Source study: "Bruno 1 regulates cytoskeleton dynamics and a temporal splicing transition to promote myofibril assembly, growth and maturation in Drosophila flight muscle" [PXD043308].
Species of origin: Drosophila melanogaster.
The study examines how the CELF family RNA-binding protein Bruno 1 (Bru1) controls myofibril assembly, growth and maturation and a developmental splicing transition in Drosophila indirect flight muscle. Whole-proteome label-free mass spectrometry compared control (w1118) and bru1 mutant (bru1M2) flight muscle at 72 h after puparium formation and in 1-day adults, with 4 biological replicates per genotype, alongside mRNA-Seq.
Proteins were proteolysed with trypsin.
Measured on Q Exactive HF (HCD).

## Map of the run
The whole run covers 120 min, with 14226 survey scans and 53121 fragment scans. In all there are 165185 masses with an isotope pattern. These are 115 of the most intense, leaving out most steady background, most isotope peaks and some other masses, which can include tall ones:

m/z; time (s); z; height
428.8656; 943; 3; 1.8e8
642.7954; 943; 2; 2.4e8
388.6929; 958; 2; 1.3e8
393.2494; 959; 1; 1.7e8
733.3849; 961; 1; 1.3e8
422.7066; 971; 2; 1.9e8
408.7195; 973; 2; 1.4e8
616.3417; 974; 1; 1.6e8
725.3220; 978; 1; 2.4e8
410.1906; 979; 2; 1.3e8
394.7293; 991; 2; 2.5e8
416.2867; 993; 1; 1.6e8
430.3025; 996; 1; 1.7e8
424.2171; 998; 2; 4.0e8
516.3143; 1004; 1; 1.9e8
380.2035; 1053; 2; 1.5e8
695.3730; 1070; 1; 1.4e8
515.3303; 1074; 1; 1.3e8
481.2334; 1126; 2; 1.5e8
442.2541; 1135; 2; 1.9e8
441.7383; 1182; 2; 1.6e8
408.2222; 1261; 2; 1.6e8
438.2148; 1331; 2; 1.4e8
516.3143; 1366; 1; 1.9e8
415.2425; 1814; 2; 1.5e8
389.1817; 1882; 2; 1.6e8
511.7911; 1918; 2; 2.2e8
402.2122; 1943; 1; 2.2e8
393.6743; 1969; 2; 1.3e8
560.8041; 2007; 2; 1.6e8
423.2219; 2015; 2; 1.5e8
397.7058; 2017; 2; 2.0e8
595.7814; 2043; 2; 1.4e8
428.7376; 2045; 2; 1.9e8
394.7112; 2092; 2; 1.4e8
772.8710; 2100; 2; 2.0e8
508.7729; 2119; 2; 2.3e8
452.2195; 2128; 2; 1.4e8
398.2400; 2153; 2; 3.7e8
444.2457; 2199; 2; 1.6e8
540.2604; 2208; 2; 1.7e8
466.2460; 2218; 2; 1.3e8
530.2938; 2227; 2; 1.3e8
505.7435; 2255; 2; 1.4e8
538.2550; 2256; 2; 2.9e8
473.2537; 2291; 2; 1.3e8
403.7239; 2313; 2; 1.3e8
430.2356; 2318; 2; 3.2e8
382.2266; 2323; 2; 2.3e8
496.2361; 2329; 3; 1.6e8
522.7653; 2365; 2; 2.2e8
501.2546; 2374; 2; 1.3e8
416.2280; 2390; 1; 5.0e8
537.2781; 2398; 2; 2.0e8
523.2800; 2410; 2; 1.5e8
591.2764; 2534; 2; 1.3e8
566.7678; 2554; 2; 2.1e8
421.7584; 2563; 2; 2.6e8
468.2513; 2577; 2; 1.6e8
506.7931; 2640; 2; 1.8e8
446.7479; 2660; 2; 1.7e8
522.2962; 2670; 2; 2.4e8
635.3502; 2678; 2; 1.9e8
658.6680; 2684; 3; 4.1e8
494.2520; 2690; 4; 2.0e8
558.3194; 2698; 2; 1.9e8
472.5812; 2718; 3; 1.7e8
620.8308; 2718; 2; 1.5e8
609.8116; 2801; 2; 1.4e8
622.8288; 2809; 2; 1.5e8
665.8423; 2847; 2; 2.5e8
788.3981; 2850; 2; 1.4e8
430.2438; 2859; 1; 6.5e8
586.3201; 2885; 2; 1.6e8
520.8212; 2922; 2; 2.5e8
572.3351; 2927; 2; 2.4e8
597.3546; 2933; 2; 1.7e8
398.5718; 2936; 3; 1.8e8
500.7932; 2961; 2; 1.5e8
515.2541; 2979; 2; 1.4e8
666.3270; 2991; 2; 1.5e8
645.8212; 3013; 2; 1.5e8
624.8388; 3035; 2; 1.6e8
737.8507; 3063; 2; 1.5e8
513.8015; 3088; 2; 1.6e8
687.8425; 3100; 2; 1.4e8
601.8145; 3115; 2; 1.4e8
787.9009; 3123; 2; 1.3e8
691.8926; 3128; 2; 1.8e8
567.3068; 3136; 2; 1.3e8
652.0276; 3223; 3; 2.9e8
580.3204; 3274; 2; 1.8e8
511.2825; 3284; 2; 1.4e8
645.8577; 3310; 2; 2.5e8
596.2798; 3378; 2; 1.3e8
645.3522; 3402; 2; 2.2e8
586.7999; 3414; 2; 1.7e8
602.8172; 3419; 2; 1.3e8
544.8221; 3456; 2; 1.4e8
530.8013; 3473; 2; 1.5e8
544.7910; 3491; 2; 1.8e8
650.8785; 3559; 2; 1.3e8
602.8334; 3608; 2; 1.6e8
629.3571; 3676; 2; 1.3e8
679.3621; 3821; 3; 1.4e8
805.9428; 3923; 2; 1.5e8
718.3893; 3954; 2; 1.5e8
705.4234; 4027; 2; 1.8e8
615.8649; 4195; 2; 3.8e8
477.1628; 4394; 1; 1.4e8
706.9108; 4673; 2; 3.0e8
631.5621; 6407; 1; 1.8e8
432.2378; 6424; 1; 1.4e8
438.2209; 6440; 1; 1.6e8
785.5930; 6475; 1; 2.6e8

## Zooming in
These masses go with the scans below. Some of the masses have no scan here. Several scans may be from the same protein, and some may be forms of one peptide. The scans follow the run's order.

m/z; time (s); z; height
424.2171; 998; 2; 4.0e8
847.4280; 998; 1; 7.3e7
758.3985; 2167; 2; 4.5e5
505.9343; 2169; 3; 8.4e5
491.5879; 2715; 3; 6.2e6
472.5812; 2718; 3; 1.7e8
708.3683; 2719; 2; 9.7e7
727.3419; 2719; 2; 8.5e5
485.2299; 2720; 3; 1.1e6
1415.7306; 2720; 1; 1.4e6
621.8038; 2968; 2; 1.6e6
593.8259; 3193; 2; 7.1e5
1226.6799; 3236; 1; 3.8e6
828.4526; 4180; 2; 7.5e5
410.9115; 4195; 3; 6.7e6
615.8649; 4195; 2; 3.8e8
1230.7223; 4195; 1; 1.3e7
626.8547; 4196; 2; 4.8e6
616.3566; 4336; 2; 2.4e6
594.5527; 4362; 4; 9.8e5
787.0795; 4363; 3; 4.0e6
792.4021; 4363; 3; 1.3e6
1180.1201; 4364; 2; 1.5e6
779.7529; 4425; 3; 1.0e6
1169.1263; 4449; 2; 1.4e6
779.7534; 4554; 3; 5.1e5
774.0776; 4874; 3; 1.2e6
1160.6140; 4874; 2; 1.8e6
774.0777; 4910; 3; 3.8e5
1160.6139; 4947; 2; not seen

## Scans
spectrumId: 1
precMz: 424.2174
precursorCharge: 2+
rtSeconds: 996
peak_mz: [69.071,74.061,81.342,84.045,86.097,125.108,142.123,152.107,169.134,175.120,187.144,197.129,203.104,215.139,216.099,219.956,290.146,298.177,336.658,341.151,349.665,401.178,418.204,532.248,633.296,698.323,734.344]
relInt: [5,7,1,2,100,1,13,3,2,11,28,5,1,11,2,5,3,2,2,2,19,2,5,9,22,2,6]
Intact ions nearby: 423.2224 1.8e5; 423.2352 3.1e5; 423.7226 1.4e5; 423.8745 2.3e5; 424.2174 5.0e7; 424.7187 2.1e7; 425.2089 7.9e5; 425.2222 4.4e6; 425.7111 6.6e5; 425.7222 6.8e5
Peak annotations: immonium T (74.06), immonium Q-NH3 (84.05), immonium L/I (86.10), y1 (175.12), a2 (187.14), b2-H2O (197.13), internal-TT (203.10), b2 (215.14), internal-TN (216.10), y2 (290.15), b3-H2O (298.18), y3-NH3 (401.18), y3 (418.20), y4 (532.25), y5 (633.30), y6 (734.34)
Shortlist:
1) ITTNQDR, probability 0.99
Source protein: Fat-body protein 1 (Fbp1, Q04691)

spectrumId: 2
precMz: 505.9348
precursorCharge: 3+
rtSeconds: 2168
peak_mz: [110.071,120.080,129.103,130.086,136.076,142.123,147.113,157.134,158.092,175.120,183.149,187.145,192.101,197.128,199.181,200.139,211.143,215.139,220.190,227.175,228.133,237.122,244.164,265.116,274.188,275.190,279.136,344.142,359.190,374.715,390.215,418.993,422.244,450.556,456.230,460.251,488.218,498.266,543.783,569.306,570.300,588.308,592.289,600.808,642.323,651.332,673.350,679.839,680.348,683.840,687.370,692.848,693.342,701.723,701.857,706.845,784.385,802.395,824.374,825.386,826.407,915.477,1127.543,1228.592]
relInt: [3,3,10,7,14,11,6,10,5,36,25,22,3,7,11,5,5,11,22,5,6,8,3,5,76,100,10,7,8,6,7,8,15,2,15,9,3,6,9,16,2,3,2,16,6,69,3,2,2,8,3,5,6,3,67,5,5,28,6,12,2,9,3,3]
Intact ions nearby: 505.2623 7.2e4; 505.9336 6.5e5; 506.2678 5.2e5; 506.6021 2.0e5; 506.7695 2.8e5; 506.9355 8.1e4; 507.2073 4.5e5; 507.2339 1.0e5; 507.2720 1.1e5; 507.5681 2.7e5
Peak annotations: y1-NH3 (158.09), y1 (175.12), a2 (187.15), b2-H2O (197.13), b2 (215.14), y7^2+ (422.24), b8-NH3^2+ (456.23), y4 (460.25), y9^2+ (543.78), y5-H2O (570.30), y5 (588.31), y10-NH3^2+ (592.29), y10^2+ (600.81), y11-H2O^2+ (642.32), y11^2+ (651.33), y6 (687.37), y12-H2O^2+ (692.85), y12-NH3^2+ (693.34), y12^2+ (701.86)
Shortlist:
1) ITTNQDRVQGIDR, probability 0.99
Source protein: Fat-body protein 1 (Fbp1, Q04691)

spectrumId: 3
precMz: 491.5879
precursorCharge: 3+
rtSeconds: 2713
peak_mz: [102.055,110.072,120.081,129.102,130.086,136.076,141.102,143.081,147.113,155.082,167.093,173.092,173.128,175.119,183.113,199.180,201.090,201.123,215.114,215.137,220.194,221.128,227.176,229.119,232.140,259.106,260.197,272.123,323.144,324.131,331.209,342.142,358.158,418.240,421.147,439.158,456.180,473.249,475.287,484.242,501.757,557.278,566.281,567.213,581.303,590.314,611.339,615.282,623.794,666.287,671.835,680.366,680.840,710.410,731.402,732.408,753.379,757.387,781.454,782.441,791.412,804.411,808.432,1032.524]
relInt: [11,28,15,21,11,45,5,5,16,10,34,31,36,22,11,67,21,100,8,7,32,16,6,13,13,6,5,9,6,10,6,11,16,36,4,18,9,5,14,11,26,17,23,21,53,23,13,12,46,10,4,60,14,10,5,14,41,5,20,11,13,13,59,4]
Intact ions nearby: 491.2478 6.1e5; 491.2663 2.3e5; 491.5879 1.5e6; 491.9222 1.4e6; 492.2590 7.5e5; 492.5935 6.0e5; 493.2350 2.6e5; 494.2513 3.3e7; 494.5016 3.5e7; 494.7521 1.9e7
Peak annotations: immonium E (102.06), immonium H (110.07), immonium Y (136.08), y1 (175.12), a2 (199.18), internal-LD-CO (201.12), y2-NH3 (215.11), b2 (227.18), internal-LD (229.12), y2 (232.14), internal-H(cam)Q (323.14), internal-EH(cam) (324.13), y3 (331.21), internal-LDE (358.16), y4 (418.24), internal-DEH(cam)-H2O (421.15), internal-DEH(cam) (439.16), y8^2+ (501.76), y9-H2O^2+ (557.28), y9^2+ (566.28), internal-DEH(cam)Q (567.21), y5 (581.30), y10-NH3^2+ (615.28), y10^2+ (623.79), y6 (680.37), y7-NH3 (791.41), y7 (808.43)
Shortlist:
1) LLDEH(cam)QVYSVGR, probability 0.55
2) LLDE(cam)HQVYSVGR, probability 0.15
Too few site-determining ions to place the modification firmly.
Source protein: Fat-body protein 1 (Fbp1, Q04691), if the peptide is right

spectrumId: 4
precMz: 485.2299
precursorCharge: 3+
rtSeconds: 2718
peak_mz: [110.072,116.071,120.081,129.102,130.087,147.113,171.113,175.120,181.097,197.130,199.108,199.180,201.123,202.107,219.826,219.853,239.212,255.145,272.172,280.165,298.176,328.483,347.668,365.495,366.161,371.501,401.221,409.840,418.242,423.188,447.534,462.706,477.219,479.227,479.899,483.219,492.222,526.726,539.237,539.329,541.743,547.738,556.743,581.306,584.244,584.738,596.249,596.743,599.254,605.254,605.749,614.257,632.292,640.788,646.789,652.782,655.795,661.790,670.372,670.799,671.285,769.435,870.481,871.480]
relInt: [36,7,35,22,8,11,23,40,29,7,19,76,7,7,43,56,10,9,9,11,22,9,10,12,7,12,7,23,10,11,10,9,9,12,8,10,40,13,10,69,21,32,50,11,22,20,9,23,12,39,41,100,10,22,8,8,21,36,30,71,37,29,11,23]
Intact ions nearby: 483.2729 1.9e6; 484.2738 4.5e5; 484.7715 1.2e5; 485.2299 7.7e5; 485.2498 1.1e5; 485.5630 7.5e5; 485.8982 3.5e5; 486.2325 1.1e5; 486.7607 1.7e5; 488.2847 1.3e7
Peak annotations: immonium H (110.07), y1 (175.12), a2 (199.18), y9^3+ (371.50), y10^3+ (409.84), y4 (418.24), y11^3+ (447.53), parent-H2O^3+ (479.23), y9-H2O^2+ (547.74), y9^2+ (556.74), y5 (581.31), y10-H2O^2+ (605.25), y10-NH3^2+ (605.75), y10^2+ (614.26), y11-H2O^2+ (661.79), y11^2+ (670.80)
Shortlist:
1) LLDEHQVYSVGR plus a calcium ion in place of two protons (+37.947 Da), site not determined, probability 0.90
Source protein: Fat-body protein 1 (Fbp1, Q04691)

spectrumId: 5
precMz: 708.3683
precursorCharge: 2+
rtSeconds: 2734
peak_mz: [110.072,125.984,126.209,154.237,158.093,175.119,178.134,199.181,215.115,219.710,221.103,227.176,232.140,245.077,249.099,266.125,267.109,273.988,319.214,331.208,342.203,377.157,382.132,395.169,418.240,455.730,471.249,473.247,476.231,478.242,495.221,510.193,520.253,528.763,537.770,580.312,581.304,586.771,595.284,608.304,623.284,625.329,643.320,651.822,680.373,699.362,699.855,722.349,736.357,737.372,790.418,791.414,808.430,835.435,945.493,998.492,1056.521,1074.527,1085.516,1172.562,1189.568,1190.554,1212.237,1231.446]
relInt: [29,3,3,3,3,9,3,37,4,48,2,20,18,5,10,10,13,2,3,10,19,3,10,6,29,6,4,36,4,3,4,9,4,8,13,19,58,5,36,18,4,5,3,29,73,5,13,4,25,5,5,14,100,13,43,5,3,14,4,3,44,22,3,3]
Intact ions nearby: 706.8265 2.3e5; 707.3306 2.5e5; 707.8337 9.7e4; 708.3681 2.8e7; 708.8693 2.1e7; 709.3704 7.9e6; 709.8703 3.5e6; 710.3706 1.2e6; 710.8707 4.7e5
Against scan 4, this peptide measures about 37.95 Da lighter. The peaks in common include scan 4's y1, y4 and y5. Moved by the same mass, divided by the ion's charge: that scan's y9^2+ to 537.77, y10^2+ to 595.28, y11^2+ to 651.82.
Peak annotations: immonium H (110.07), y1-NH3 (158.09), y1 (175.12), a2 (199.18), y2-NH3 (215.12), b2 (227.18), y2 (232.14), internal-DE (245.08), internal-EH-H2O (249.10), internal-HQ (266.13), internal-EH (267.11), y3 (331.21), b3 (342.20), internal-EHQ-H2O (377.16), internal-EHQ (395.17), y4 (418.24), b4 (471.25), y8^2+ (473.25), internal-LDEH (495.22), internal-DEHQ (510.19), y9-H2O^2+ (528.76), y9^2+ (537.77), a5 (580.31), y5 (581.30), y10-NH3^2+ (586.77), y10^2+ (595.28), b5 (608.30), y11-NH3^2+ (643.32), y11^2+ (651.82), y6 (680.37), parent-H2O^2+ (699.36), parent-NH3^2+ (699.86), b6 (736.36), y7-H2O (790.42), y7-NH3 (791.41), y7 (808.43), b7 (835.44), y8 (945.49), b8 (998.49), y9-H2O (1056.52), y9 (1074.53), b9 (1085.52), y10 (1189.57)
Shortlist:
1) LLDEHQVYSVGR, probability 0.99
Source protein: Fat-body protein 1 (Fbp1, Q04691)

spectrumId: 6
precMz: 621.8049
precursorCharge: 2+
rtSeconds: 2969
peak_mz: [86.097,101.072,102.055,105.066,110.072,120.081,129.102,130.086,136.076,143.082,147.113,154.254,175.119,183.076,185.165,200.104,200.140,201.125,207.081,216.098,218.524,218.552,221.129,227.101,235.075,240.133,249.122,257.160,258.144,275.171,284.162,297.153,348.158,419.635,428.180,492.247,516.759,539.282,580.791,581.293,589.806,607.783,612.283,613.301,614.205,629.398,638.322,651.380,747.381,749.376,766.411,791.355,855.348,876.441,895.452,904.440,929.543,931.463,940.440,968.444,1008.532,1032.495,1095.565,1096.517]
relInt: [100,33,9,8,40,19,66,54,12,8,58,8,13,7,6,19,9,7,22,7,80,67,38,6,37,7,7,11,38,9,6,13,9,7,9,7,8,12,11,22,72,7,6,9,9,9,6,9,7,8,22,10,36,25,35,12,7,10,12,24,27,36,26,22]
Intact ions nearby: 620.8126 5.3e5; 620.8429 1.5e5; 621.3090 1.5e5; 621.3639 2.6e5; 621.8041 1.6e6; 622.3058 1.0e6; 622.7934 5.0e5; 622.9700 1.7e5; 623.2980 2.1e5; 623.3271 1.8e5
Peak annotations: immonium L/I (86.10), immonium Q (101.07), immonium E (102.06), y1-H2O (129.10), y1-NH3 (130.09), y1 (147.11), internal-SL (201.13), a2 (207.08), b2 (235.08), y2-H2O (257.16), y2-NH3 (258.14), y2 (275.17), b3-CH4SO (284.16), b3 (348.16), y9-H2O^2+ (539.28), parent-CH4SO^2+ (589.81), b5 (614.21), y5 (629.40), y6-NH3 (749.38), y6 (766.41), b7-CH4SO (791.36), b7 (855.35), y7 (895.45), b8-CH4SO (904.44), a8 (940.44), b8 (968.44), y8 (1008.53), b9-CH4SO (1032.50), y9 (1095.57)
Shortlist:
1) M(ox)SLEDLQLQK and a sodium ion in place of a proton (+21.982 Da), position not fixed by the fragments, probability 0.90
Source protein: Fat-body protein 1 (Fbp1, Q04691)

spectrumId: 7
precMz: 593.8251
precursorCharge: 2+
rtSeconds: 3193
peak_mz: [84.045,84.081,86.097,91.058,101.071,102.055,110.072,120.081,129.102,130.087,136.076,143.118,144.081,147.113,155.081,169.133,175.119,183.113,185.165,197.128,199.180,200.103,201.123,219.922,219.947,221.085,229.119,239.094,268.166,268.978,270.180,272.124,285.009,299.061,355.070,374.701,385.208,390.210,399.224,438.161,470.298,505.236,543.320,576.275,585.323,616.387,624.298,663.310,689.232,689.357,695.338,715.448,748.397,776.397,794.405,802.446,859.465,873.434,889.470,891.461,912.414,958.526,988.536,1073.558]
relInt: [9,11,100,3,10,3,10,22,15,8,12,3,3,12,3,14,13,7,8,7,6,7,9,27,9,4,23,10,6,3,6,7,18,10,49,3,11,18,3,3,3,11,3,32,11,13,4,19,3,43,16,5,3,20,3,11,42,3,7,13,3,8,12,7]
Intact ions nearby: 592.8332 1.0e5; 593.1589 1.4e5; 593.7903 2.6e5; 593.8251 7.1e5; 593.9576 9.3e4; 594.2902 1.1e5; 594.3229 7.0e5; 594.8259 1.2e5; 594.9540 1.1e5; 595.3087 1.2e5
Peak annotations: immonium Q-NH3 (84.05), immonium L/I (86.10), immonium Q (101.07), y1 (175.12), a2 (201.12), b2 (229.12), internal-VGL (270.18), internal-DVG (272.12), b4 (385.21), y3 (390.21), y4 (505.24), y5 (576.28), y6 (689.36), y7 (802.45), y8 (859.47), y9 (958.53), y10 (1073.56)
Shortlist:
1) LDVGLIADSQR, probability 0.99
Source protein: Fat-body protein 1 (Fbp1, Q04691)

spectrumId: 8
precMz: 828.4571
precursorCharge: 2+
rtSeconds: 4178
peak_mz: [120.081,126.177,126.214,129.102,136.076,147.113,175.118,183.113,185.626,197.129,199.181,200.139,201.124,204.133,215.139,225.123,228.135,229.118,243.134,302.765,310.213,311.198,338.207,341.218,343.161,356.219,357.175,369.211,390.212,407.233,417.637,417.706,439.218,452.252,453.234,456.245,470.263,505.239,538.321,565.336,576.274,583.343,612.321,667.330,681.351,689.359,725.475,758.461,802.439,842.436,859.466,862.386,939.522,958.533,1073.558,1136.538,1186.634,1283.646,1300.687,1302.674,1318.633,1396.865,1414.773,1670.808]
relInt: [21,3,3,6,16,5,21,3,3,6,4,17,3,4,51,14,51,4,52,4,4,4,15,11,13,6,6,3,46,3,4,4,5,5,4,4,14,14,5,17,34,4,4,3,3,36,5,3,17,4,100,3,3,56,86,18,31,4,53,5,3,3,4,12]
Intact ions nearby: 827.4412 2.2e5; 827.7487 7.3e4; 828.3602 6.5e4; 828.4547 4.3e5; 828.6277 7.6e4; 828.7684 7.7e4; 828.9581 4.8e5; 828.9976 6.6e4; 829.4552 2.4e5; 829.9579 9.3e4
Relative to scan 7, the neutral mass is about 469.26 Da heavier. Shared peaks include scan 7's y3, y4, y5, y6, y7, y8, y9 and y10.
Peak annotations: y1 (175.12), internal-IN-CO (200.14), internal-LD-CO (201.12), a2 (215.14), b2-H2O (225.12), internal-IN (228.14), internal-LD (229.12), b2 (243.13), b3-H2O (338.21), internal-LIN (341.22), internal-NLD (343.16), b3 (356.22), y3 (390.21), b4-H2O (452.25), b4-NH3 (453.23), internal-INLD (456.25), b4 (470.26), y4 (505.24), b5-H2O (565.34), y5 (576.27), b5 (583.34), b6-NH3 (681.35), y6 (689.36), y7 (802.44), y8-NH3 (842.44), y8 (859.47), y9 (958.53), y10 (1073.56), y11 (1186.63), y12-NH3 (1283.65), y12 (1300.69)
Shortlist:
1) ELINLDVGLIADSQR, probability 0.99
Source protein: Fat-body protein 1 (Fbp1, Q04691)

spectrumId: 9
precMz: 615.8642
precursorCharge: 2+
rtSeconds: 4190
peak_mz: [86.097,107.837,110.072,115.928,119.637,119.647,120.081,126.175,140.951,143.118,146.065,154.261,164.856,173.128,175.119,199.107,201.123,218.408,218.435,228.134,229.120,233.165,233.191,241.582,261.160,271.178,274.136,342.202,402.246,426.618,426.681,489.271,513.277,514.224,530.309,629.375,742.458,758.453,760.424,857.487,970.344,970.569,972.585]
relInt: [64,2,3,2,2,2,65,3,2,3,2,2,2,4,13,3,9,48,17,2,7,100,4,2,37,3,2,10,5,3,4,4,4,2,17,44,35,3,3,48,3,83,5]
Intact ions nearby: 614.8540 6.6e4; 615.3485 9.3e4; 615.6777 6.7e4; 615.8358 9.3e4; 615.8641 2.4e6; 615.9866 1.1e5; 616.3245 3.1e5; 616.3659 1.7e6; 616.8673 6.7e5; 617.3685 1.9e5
Peak annotations: immonium L/I (86.10), immonium F (120.08), y1 (175.12), internal-LD-CO (201.12), internal-VQ (228.13), internal-LD (229.12), a2 (233.17), b2 (261.16), y2-NH3 (271.18), internal-ILD (342.20), y3 (402.25), b4 (489.27), y4-NH3 (513.28), y4 (530.31), y5 (629.38), y6 (742.46), y7 (857.49), y8 (970.57)
Shortlist:
1) FILDIVQNIR, probability 0.99
Source protein: Fat-body protein 1 (Fbp1, Q04691)

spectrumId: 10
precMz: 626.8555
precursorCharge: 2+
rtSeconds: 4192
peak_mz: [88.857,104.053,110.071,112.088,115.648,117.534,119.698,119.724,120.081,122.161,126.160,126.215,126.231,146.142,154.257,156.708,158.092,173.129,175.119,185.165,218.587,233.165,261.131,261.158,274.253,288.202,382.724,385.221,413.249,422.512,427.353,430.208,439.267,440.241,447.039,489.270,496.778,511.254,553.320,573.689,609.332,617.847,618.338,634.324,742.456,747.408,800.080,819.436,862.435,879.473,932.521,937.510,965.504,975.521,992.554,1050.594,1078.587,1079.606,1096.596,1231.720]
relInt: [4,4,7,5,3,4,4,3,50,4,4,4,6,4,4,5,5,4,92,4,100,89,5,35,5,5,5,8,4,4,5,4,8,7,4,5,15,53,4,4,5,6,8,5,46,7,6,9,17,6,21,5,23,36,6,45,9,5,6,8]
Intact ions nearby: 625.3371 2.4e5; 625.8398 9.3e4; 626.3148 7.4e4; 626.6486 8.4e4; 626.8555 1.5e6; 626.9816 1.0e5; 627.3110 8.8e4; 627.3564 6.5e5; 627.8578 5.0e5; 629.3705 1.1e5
Compared with scan 9, the neutral mass is about 21.98 Da heavier. The peaks in common include scan 9's b2, y1 and y6. Moved by the same mass: scan 9's b4 to 511.25, y7 to 879.47, y8 to 992.55.
Peak annotations: immonium R-NH3 (112.09), immonium F (120.08), y1-NH3 (158.09), y1 (175.12), a2 (233.17), b2 (261.16), y2 (288.20), y3-NH3 (385.22), y7^2+ (440.24), y8^2+ (496.78), b4 (511.25), y9^2+ (553.32), parent-H2O^2+ (617.85), parent-NH3^2+ (618.34), y6 (742.46), y7-NH3 (862.44), y7 (879.47), a8 (937.51), b8 (965.50), y8-NH3 (975.52), y8 (992.55), a9 (1050.59), b9 (1078.59)
Shortlist:
1) FILDIVQNIR with a sodium ion in place of a proton (+21.982 Da) (unlocalised), probability 0.90
Source protein: Fat-body protein 1 (Fbp1, Q04691)

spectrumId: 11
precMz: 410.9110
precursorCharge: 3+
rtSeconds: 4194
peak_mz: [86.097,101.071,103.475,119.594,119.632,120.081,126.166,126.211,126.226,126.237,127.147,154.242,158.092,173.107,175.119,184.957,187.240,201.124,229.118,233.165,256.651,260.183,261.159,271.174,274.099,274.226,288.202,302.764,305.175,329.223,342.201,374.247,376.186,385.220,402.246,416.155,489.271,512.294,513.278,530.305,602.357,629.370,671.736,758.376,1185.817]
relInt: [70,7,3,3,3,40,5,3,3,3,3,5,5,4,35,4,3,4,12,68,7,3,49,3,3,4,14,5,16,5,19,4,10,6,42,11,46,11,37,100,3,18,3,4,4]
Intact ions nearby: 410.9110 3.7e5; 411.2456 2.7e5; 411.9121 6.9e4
Same neutral mass as scan 9, in a different charge state and at about the same time. Recurring here: scan 9's b2, b4, y1, y3, y4 and y5.
Peak annotations: immonium L/I (86.10), immonium Q (101.07), immonium F (120.08), y1-NH3 (158.09), y1 (175.12), internal-LD-CO (201.12), internal-LD (229.12), a2 (233.17), b2 (261.16), y2-NH3 (271.17), y2 (288.20), internal-ILD (342.20), b3 (374.25), y3-NH3 (385.22), y3 (402.25), b4 (489.27), y4-H2O (512.29), y4-NH3 (513.28), y4 (530.31), b5 (602.36), y5 (629.37)
Shortlist:
1) FILDIVQNIR, probability 0.99
Source protein: Fat-body protein 1 (Fbp1, Q04691)

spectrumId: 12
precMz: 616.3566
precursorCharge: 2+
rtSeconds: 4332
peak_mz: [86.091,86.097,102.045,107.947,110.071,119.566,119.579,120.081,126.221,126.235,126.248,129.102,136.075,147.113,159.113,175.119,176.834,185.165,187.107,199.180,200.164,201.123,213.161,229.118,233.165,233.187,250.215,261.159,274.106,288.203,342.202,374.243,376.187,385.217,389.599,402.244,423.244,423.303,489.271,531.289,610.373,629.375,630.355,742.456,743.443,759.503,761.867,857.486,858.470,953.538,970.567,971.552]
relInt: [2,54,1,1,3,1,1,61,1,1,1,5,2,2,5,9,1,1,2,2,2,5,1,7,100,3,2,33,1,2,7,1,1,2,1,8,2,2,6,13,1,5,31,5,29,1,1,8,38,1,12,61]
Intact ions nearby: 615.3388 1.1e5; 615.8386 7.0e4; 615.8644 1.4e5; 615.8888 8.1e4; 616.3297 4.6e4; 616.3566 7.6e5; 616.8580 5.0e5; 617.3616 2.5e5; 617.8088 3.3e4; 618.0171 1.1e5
Relative to scan 9, the neutral mass is about 0.98 Da heavier. The peaks in common include scan 9's b2, b4, y1 and y3. Moved by the same mass: that scan's y4 to 531.29, y5 to 630.36, y6 to 743.44, y7 to 858.47, y8 to 971.55.
Peak annotations: immonium L/I (86.10), immonium F (120.08), y1 (175.12), internal-IV-CO (185.17), internal-LD-CO (201.12), internal-IV (213.16), internal-LD (229.12), a2 (233.17), b2 (261.16), y2 (288.20), internal-ILD (342.20), b3 (374.24), y3-NH3 (385.22), y3 (402.24), b4 (489.27), y4 (531.29), y5 (630.36), y6 (743.44), y7 (858.47), y8-H2O (953.54), y8 (971.55)
Shortlist:
1) FILDIVQ(deam)NIR, probability 0.98
Source protein: Fat-body protein 1 (Fbp1, Q04691)

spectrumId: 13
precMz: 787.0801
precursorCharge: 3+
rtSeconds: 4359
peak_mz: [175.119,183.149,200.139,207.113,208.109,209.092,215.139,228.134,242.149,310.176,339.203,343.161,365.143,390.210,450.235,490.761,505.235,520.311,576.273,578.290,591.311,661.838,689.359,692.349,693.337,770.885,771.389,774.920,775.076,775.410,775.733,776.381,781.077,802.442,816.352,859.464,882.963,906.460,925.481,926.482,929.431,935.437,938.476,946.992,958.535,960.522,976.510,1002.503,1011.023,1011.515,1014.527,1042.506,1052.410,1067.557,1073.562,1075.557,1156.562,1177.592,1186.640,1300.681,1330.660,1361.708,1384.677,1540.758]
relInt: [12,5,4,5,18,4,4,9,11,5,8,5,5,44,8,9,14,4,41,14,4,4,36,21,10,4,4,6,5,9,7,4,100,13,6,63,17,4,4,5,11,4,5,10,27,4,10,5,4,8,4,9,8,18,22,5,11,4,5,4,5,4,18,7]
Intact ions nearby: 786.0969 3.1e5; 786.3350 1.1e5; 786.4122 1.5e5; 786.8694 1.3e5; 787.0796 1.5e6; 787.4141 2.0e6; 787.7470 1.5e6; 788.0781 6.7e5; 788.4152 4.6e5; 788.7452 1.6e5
Peak annotations: none
Shortlist: no reliable match

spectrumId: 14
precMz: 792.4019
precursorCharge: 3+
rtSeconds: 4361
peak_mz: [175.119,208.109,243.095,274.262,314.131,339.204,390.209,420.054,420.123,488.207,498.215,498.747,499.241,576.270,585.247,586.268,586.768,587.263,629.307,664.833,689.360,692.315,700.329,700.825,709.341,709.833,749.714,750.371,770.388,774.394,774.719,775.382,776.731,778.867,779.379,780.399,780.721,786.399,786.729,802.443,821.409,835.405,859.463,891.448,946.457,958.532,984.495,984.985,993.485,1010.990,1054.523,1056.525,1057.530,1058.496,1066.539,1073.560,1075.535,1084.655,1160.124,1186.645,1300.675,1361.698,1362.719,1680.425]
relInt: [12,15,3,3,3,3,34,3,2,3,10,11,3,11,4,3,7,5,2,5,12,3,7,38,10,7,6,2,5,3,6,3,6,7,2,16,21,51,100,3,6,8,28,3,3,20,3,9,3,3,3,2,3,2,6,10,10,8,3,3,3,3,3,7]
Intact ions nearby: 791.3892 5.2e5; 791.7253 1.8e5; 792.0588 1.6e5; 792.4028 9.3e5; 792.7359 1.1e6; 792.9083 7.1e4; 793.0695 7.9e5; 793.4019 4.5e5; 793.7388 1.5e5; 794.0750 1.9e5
Compared with scan 8, the neutral mass is about 719.28 Da heavier. Shared peaks include scan 8's y5, y6, y7, y8, y9, y10, y11 and y12.
Peak annotations: y1 (175.12), b2-H2O (208.11), b3 (339.20), y3 (390.21), y4-NH3 (488.21), y5 (576.27), y6 (689.36), y20^3+ (749.71), parent-H2O^3+ (786.40), parent-NH3^3+ (786.73), y7 (802.44), y8 (859.46), y17-NH3^2+ (946.46), y9 (958.53), y10-NH3 (1056.53), y19-H2O^2+ (1066.54), y10 (1073.56), y19^2+ (1075.54), y11 (1186.65), y12 (1300.68)
Shortlist:
1) QPLQQSELINLDVGLIADSQR + a calcium ion in place of two protons (+37.947 Da) (site open), probability 0.90
Source protein: Fat-body protein 1 (Fbp1, Q04691)

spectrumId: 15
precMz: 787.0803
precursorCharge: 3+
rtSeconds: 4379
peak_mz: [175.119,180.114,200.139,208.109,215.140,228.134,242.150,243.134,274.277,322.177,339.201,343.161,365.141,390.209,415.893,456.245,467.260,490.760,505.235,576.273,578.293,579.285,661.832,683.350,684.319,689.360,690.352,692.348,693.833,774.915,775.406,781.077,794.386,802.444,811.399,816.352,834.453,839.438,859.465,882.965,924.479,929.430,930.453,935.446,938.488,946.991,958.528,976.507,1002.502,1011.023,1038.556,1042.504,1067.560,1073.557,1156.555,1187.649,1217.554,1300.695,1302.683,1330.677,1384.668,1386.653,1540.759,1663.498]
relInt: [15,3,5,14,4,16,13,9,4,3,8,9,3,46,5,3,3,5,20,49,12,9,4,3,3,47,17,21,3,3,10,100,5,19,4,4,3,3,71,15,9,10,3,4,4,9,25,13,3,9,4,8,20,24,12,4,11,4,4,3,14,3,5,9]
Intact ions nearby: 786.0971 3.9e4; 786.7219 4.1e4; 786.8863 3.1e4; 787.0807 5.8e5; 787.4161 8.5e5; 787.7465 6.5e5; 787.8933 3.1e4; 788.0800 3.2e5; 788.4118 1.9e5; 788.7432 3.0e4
Compared with scan 14, this peptide measures about 15.96 Da lighter. The peaks in common include that scan's b3, y1, y3, y5, y6, y7, y8 and y9. Shifted by that mass, divided by the ion's charge: that scan's y19^2+ to 1067.56.
Peak annotations: y1 (175.12), internal-IN-CO (200.14), b2-H2O (208.11), internal-EL-CO (215.14), internal-IN (228.13), internal-LQ (242.15), internal-EL (243.13), b3-NH3 (322.18), b3 (339.20), internal-NLD(na) (365.14), y3 (390.21), b4 (467.26), y4 (505.24), y5 (576.27), b5-NH3 (578.29), y12^2+ (661.83), y6 (689.36), y14^2+ (774.92), parent-H2O^3+ (781.08), y7 (802.44), b7 (811.40), y15^2+ (839.44), y8 (859.47), y16^2+ (882.97), b8 (924.48), y17-NH3^2+ (938.49), y17^2+ (946.99), y9 (958.53), y18-NH3^2+ (1002.50), y18^2+ (1011.02), y19^2+ (1067.56), b12-NH3 (1384.67), b14-NH3 (1540.76)
Shortlist:
1) QPLQQSELINLDVGLIADSQR with a sodium ion in place of a proton (+21.982 Da) (unlocalised), probability 0.90
Source protein: Fat-body protein 1 (Fbp1, Q04691)

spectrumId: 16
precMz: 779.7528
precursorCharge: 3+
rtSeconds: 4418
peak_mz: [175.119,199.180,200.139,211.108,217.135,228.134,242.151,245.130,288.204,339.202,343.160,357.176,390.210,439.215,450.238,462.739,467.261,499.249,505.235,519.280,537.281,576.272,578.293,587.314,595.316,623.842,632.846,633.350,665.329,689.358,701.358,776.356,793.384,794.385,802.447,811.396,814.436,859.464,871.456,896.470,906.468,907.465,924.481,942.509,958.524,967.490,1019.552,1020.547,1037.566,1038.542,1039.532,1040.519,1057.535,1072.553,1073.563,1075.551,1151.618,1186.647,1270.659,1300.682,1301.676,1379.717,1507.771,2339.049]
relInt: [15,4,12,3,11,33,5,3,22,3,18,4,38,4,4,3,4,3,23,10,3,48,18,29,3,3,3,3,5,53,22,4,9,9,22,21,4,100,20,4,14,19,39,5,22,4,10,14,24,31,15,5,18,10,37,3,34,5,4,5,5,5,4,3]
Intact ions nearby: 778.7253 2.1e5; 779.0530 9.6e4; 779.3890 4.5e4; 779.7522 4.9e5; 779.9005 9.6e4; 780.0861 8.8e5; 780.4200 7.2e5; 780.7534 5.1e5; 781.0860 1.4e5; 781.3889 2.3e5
Against scan 15, the neutral mass is about 21.98 Da lighter. Recurring here: that scan's y1, y3, y4, y5, y6, y7, y8 and y9.
Peak annotations: y1 (175.12), internal-IN-CO (200.14), internal-IN (228.13), internal-LQ (242.15), b3 (339.20), internal-NLD (343.16), y3 (390.21), b4-NH3 (450.24), b4 (467.26), y4 (505.24), y10^2+ (537.28), y5 (576.27), b5-NH3 (578.29), b5 (595.32), b6-NH3 (665.33), y6 (689.36), b7-H2O (793.38), y7 (802.45), b7 (811.40), y8 (859.46), b8-H2O (906.47), b8-NH3 (907.47), b8 (924.48), y9 (958.52), b9-H2O (1019.55), b9-NH3 (1020.55), b9 (1037.57), y10 (1073.56), b10 (1151.62), y11 (1186.65), y12 (1300.68), y12 13C (1301.68), b12 (1379.72)
Shortlist:
1) QPLQQSELINLDVGLIADSQR, probability 0.99
Source protein: Fat-body protein 1 (Fbp1, Q04691)

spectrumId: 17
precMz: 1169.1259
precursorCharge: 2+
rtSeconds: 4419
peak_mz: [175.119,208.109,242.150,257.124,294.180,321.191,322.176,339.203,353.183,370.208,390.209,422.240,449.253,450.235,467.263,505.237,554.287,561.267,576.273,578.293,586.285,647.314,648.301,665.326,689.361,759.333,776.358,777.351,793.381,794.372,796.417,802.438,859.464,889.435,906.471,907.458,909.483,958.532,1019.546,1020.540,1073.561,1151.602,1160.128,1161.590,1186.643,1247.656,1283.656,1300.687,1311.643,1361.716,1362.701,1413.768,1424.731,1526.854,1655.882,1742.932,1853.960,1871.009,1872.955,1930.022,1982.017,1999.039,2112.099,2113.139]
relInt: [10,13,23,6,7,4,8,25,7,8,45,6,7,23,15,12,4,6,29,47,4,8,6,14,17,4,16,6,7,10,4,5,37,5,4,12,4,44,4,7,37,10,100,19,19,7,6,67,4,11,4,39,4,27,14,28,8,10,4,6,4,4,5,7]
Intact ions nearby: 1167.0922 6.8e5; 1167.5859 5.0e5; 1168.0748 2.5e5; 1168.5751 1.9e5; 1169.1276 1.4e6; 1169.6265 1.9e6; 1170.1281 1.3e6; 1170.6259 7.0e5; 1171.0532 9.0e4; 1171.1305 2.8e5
The same neutral mass as scan 16, at another charge and at about the same time. Recurring here: scan 16's y5, y6, y7, y8, y9, y10, y11 and y12.
Peak annotations: y1 (175.12), b2-H2O (208.11), internal-LQ (242.15), internal-QQ (257.12), b3-H2O (321.19), b3-NH3 (322.18), b3 (339.20), internal-LQQ (370.21), y3 (390.21), b4-H2O (449.25), b4-NH3 (450.24), b4 (467.26), y4 (505.24), y5 (576.27), b5-NH3 (578.29), b6-NH3 (665.33), y6 (689.36), b7-H2O (793.38), b7-NH3 (794.37), y7 (802.44), y8 (859.46), b8-H2O (906.47), b8-NH3 (907.46), y9 (958.53), b9-H2O (1019.55), b9-NH3 (1020.54), y10 (1073.56), b10 (1151.60), parent-H2O^2+ (1160.13), y11 (1186.64), b11-NH3 (1247.66), y12-NH3 (1283.66), y12 (1300.69), b12-H2O (1361.72), b12-NH3 (1362.70), y13 (1413.77), y14 (1526.85), y15 (1655.88), y16 (1742.93), y17-NH3 (1853.96), b18-H2O (1930.02), y18-NH3 (1982.02), y18 (1999.04)
Shortlist:
1) QPLQQSELINLDVGLIADSQR, probability 0.99
Source protein: Fat-body protein 1 (Fbp1, Q04691)

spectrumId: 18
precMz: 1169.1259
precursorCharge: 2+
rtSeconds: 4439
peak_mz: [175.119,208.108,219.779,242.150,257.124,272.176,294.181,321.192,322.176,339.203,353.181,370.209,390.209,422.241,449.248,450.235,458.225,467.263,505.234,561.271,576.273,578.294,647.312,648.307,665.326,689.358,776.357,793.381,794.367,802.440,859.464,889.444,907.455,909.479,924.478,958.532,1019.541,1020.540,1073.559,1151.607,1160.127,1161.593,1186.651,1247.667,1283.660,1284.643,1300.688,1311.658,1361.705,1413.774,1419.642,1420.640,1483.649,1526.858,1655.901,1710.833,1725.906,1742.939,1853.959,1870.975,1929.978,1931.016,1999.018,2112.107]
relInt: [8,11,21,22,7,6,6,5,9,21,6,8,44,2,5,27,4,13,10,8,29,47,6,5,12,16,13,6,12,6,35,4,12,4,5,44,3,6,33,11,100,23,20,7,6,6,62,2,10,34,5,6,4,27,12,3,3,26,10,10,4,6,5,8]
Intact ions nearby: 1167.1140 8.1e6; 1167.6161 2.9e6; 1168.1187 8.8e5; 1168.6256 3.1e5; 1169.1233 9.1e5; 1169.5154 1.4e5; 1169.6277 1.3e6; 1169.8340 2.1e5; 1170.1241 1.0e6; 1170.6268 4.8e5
Same precursor as scan 17 and at about the same time. Recurring here: scan 17's y9, y10, y11, y12, y13, y14, y15 and y16.
Peak annotations: y1 (175.12), b2-H2O (208.11), internal-LQ (242.15), internal-QQ (257.12), b3-H2O (321.19), b3-NH3 (322.18), b3 (339.20), internal-LQQ (370.21), y3 (390.21), b4-H2O (449.25), b4-NH3 (450.24), internal-QSEL (458.23), b4 (467.26), y4 (505.23), y5 (576.27), b5-NH3 (578.29), b6-NH3 (665.33), y6 (689.36), b7-H2O (793.38), b7-NH3 (794.37), y7 (802.44), y8 (859.46), b8-NH3 (907.46), b8 (924.48), y9 (958.53), b9-H2O (1019.54), b9-NH3 (1020.54), y10 (1073.56), b10 (1151.61), parent-H2O^2+ (1160.13), y11 (1186.65), b11-NH3 (1247.67), y12-NH3 (1283.66), y12 (1300.69), b12-H2O (1361.71), y13 (1413.77), y14 (1526.86), y15 (1655.90), y16-NH3 (1725.91), y16 (1742.94), y17-NH3 (1853.96), y17 (1870.98), b18-NH3 (1931.02), y19 (2112.11)
Shortlist:
1) QPLQQSELINLDVGLIADSQR, probability 0.99
Source protein: Fat-body protein 1 (Fbp1, Q04691)

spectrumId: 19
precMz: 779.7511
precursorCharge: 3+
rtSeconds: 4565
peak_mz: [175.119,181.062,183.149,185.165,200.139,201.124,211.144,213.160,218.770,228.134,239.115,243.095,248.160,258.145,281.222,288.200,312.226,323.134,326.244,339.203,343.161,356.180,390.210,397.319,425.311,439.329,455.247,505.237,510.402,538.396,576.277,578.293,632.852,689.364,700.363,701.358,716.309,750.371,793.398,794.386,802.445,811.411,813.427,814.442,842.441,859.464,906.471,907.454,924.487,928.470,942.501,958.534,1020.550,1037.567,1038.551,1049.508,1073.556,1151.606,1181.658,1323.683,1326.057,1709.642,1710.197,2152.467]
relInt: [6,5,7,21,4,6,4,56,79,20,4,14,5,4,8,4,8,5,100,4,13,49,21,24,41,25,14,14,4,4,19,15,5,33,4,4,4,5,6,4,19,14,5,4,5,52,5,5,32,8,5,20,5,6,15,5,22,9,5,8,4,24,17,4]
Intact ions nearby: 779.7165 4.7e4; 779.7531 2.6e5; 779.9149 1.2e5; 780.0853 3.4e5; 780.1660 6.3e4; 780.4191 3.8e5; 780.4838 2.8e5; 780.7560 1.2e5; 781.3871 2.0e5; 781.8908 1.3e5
Same precursor as scan 16, but 2 min later. Recurring here: scan 16's y3, y4, y5, y6, y7, y8, y9 and y10.
Peak annotations: y1 (175.12), b3 (339.20), internal-NLD (343.16), y3 (390.21), y4 (505.24), y5 (576.28), b5-NH3 (578.29), y6 (689.36), y7 (802.45), y8-NH3 (842.44), y8 (859.46), b8-H2O (906.47), b8-NH3 (907.45), b8 (924.49), y9 (958.53), b9-NH3 (1020.55), b9 (1037.57), y10 (1073.56), b10 (1151.61)
Shortlist:
1) QPLQQSELINLDVGLIADSQR, probability 0.99
Source protein: Fat-body protein 1 (Fbp1, Q04691)

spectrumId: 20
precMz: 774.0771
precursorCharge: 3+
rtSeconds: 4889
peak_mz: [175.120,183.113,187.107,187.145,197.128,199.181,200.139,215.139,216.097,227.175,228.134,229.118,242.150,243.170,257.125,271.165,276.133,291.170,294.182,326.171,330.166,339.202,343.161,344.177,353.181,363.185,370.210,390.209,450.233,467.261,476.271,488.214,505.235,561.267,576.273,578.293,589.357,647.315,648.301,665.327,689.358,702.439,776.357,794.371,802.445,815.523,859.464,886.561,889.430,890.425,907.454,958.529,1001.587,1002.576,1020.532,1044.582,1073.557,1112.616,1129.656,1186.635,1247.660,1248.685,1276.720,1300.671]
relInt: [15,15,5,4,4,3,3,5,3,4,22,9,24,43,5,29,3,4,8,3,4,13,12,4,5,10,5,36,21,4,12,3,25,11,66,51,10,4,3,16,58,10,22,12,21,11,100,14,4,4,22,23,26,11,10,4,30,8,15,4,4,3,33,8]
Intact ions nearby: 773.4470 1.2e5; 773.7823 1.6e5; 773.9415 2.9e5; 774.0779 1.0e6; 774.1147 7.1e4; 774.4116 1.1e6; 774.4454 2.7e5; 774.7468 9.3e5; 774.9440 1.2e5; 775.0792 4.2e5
Against scan 19, the neutral mass is about 17.02 Da lighter. Recurring here: scan 19's y3, y4, y5, y6, y7, y8, y9 and y10. Shifted by that mass: scan 19's b8 to 907.45, b9 to 1020.53.
Peak annotations: y1 (175.12), internal-LI-CO (199.18), internal-IN-CO (200.14), internal-QS (216.10), internal-LI (227.18), internal-IN (228.13), internal-LD (229.12), internal-LQ (242.15), internal-QQ (257.13), a3 (294.18), internal-SEL (330.17), internal-PLQ (339.20), internal-NLD (343.16), internal-LQQ (370.21), y3 (390.21), b4 (450.23), internal-PLQQ (467.26), y4-NH3 (488.21), y4 (505.24), b5-NH3 (561.27), y5 (576.27), b5 (578.29), b6-H2O (647.32), b6-NH3 (648.30), b6 (665.33), y6 (689.36), b7-H2O (776.36), b7 (794.37), y7 (802.45), y8 (859.46), b8-H2O (889.43), b8-NH3 (890.43), b8 (907.45), y9 (958.53), b9 (1020.53), y10 (1073.56), y11 (1186.64), b11 (1247.66), y12 (1300.67)
Shortlist:
1) (pyro)-QPLQQSELINLDVGLIADSQR, probability 0.99
Source protein: Fat-body protein 1 (Fbp1, Q04691)

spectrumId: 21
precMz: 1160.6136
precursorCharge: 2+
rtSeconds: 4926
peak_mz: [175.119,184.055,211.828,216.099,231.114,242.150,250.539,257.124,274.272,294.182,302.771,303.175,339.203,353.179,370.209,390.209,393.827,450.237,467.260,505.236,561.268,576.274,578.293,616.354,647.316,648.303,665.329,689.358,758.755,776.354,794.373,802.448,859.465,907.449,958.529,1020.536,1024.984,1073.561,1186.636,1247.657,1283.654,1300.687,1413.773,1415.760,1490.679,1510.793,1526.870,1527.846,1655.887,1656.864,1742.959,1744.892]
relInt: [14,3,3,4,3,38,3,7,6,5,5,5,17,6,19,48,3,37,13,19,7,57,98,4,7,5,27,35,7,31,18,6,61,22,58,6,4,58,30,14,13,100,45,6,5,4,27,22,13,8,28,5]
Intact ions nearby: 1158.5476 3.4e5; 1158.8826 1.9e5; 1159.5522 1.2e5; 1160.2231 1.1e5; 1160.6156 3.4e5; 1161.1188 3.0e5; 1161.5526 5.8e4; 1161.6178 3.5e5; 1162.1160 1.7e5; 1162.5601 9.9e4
The same neutral mass as scan 20, at another charge. Shared peaks include scan 20's y5, y6, y7, y8, y9, y10, y11 and y12.
Peak annotations: y1 (175.12), internal-QS (216.10), internal-LQ (242.15), internal-QQ (257.12), a3 (294.18), y2 (303.18), internal-PLQ (339.20), internal-LQQ (370.21), y3 (390.21), b4 (450.24), internal-PLQQ (467.26), y4 (505.24), b5-NH3 (561.27), y5 (576.27), b5 (578.29), b6-H2O (647.32), b6-NH3 (648.30), b6 (665.33), y6 (689.36), b7-H2O (776.35), b7 (794.37), y7 (802.45), y8 (859.47), b8 (907.45), y9 (958.53), b9 (1020.54), y10 (1073.56), y11 (1186.64), b11 (1247.66), y12-NH3 (1283.65), y12 (1300.69), y13 (1413.77), y14 (1526.87), y15 (1655.89)
Shortlist:
1) (pyro)-QPLQQSELINLDVGLIADSQR, probability 0.99
Source protein: Fat-body protein 1 (Fbp1, Q04691)

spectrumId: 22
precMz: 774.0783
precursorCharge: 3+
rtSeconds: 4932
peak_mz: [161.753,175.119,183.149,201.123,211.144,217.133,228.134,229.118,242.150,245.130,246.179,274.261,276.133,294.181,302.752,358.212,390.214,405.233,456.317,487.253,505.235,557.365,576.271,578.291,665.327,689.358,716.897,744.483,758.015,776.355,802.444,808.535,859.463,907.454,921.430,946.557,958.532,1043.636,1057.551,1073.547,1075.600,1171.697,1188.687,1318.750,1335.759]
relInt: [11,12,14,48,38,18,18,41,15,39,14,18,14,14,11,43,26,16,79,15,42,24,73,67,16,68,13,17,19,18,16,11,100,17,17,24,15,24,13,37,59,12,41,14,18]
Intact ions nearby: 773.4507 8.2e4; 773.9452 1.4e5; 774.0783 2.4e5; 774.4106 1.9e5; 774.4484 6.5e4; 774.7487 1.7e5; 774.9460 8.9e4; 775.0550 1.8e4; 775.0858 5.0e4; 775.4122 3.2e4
Same neutral mass as scan 21, at another charge and at about the same time. Recurring here: scan 21's y3, y4, y5, y6, y7, y8, y9 and y10.
Peak annotations: y1 (175.12), internal-PL-CO (183.15), internal-LD-CO (201.12), internal-PL (211.14), internal-IN (228.13), internal-LD (229.12), internal-LQ (242.15), a3 (294.18), y3 (390.21), y4 (505.24), y5 (576.27), b5 (578.29), b6 (665.33), y6 (689.36), b7-H2O (776.36), y7 (802.44), y8 (859.46), b8 (907.45), y9 (958.53), y10 (1073.55)
Shortlist:
1) (pyro)-QPLQQSELINLDVGLIADSQR, probability 0.99
Source protein: Fat-body protein 1 (Fbp1, Q04691)

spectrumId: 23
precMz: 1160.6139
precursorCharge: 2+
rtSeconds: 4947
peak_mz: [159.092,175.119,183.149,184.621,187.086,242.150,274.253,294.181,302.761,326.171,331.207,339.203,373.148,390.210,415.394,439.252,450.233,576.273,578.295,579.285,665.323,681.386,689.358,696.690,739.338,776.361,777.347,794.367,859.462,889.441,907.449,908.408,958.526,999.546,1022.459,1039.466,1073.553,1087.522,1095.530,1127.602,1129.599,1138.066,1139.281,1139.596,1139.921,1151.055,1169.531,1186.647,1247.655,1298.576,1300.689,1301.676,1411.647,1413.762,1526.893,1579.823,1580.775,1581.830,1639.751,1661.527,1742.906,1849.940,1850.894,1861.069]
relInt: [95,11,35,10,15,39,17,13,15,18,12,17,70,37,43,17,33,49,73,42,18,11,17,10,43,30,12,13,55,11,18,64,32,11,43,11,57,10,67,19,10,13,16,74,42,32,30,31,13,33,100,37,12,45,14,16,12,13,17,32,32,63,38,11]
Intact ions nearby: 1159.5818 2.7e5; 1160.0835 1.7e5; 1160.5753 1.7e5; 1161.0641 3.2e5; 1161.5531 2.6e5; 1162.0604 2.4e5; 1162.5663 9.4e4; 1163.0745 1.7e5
The same neutral mass as scan 22, at another charge and at about the same time. Shared peaks include scan 22's b8, y1, y3, y5, y6, y8, y9 and y10.
Peak annotations: y1 (175.12), a3 (294.18), internal-PLQ (339.20), y3 (390.21), b4 (450.23), y5 (576.27), b5 (578.30), b6 (665.32), y6 (689.36), b7-H2O (776.36), b7-NH3 (777.35), b7 (794.37), y8 (859.46), b8-H2O (889.44), b8 (907.45), y9 (958.53), y10 (1073.55), y11 (1186.65), b11 (1247.66), y12 (1300.69), y13 (1413.76), y16 (1742.91)
Shortlist:
1) (pyro)-QPLQQSELINLDVGLIADSQR, probability 0.99
Source protein: Fat-body protein 1 (Fbp1, Q04691)
Further peaks fit a co-eluting peptide: EGWVPIDILEFNPTMSSSNGK (2+), giving b3 (373.15), y9 (908.41), y10 (1022.46), y11 (1169.53), y13 (1411.65), y15 (1639.75)

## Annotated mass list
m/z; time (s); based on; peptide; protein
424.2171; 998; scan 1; ITTNQDR; Fbp1
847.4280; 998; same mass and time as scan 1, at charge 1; ITTNQDR; Fbp1
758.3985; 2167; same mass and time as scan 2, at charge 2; ITTNQDRVQGIDR; Fbp1
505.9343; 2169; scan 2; ITTNQDRVQGIDR; Fbp1
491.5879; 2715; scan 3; LLDEH(cam)QVYSVGR (uncertain); Fbp1, if the peptide is right
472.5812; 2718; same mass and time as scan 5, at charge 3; LLDEHQVYSVGR; Fbp1
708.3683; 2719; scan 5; LLDEHQVYSVGR; Fbp1
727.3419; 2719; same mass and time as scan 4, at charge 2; LLDEHQVYSVGR and a calcium ion in place of two protons (+37.947 Da), position not fixed by the fragments; Fbp1
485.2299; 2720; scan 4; LLDEHQVYSVGR and a calcium ion in place of two protons (+37.947 Da), position not fixed by the fragments; Fbp1
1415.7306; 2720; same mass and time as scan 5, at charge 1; LLDEHQVYSVGR; Fbp1
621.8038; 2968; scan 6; M(ox)SLEDLQLQK and a sodium ion in place of a proton (+21.982 Da), position not fixed by the fragments; Fbp1
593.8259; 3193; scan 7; LDVGLIADSQR; Fbp1
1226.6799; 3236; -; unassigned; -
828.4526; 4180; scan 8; ELINLDVGLIADSQR; Fbp1
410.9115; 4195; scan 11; FILDIVQNIR; Fbp1
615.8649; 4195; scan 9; FILDIVQNIR; Fbp1
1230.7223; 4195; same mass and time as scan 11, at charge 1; FILDIVQNIR; Fbp1
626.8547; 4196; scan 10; FILDIVQNIR with a sodium ion in place of a proton (+21.982 Da) (unlocalised); Fbp1
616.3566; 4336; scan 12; FILDIVQ(deam)NIR; Fbp1
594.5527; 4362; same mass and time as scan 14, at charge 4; QPLQQSELINLDVGLIADSQR + a calcium ion in place of two protons (+37.947 Da) (site open); Fbp1
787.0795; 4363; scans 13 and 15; QPLQQSELINLDVGLIADSQR plus a sodium ion in place of a proton (+21.982 Da), site not determined; Fbp1
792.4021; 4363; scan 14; QPLQQSELINLDVGLIADSQR with a calcium ion in place of two protons (+37.947 Da); the site is not settled; Fbp1
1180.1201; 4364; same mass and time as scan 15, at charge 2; QPLQQSELINLDVGLIADSQR, carrying a sodium ion in place of a proton (+21.982 Da) at an undetermined site; Fbp1
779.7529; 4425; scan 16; QPLQQSELINLDVGLIADSQR; Fbp1
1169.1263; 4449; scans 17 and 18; QPLQQSELINLDVGLIADSQR; Fbp1
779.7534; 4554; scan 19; QPLQQSELINLDVGLIADSQR; Fbp1
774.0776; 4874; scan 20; (pyro)-QPLQQSELINLDVGLIADSQR; Fbp1
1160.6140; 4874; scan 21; (pyro)-QPLQQSELINLDVGLIADSQR; Fbp1
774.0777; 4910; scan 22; (pyro)-QPLQQSELINLDVGLIADSQR; Fbp1
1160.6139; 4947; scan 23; (pyro)-QPLQQSELINLDVGLIADSQR; Fbp1

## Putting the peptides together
- Scans 1, 2, 4, 5, 6, 7, 8, 9, 10, 11, 12, 14, 15, 16, 17, 18, 19, 20, 21, 22 and 23: 8 peptides of Fat-body protein 1 (Fbp1, Q04691). These scans cover residues 20-73 and 94-105 of its 1029 residues. Scan 3 may belong here too.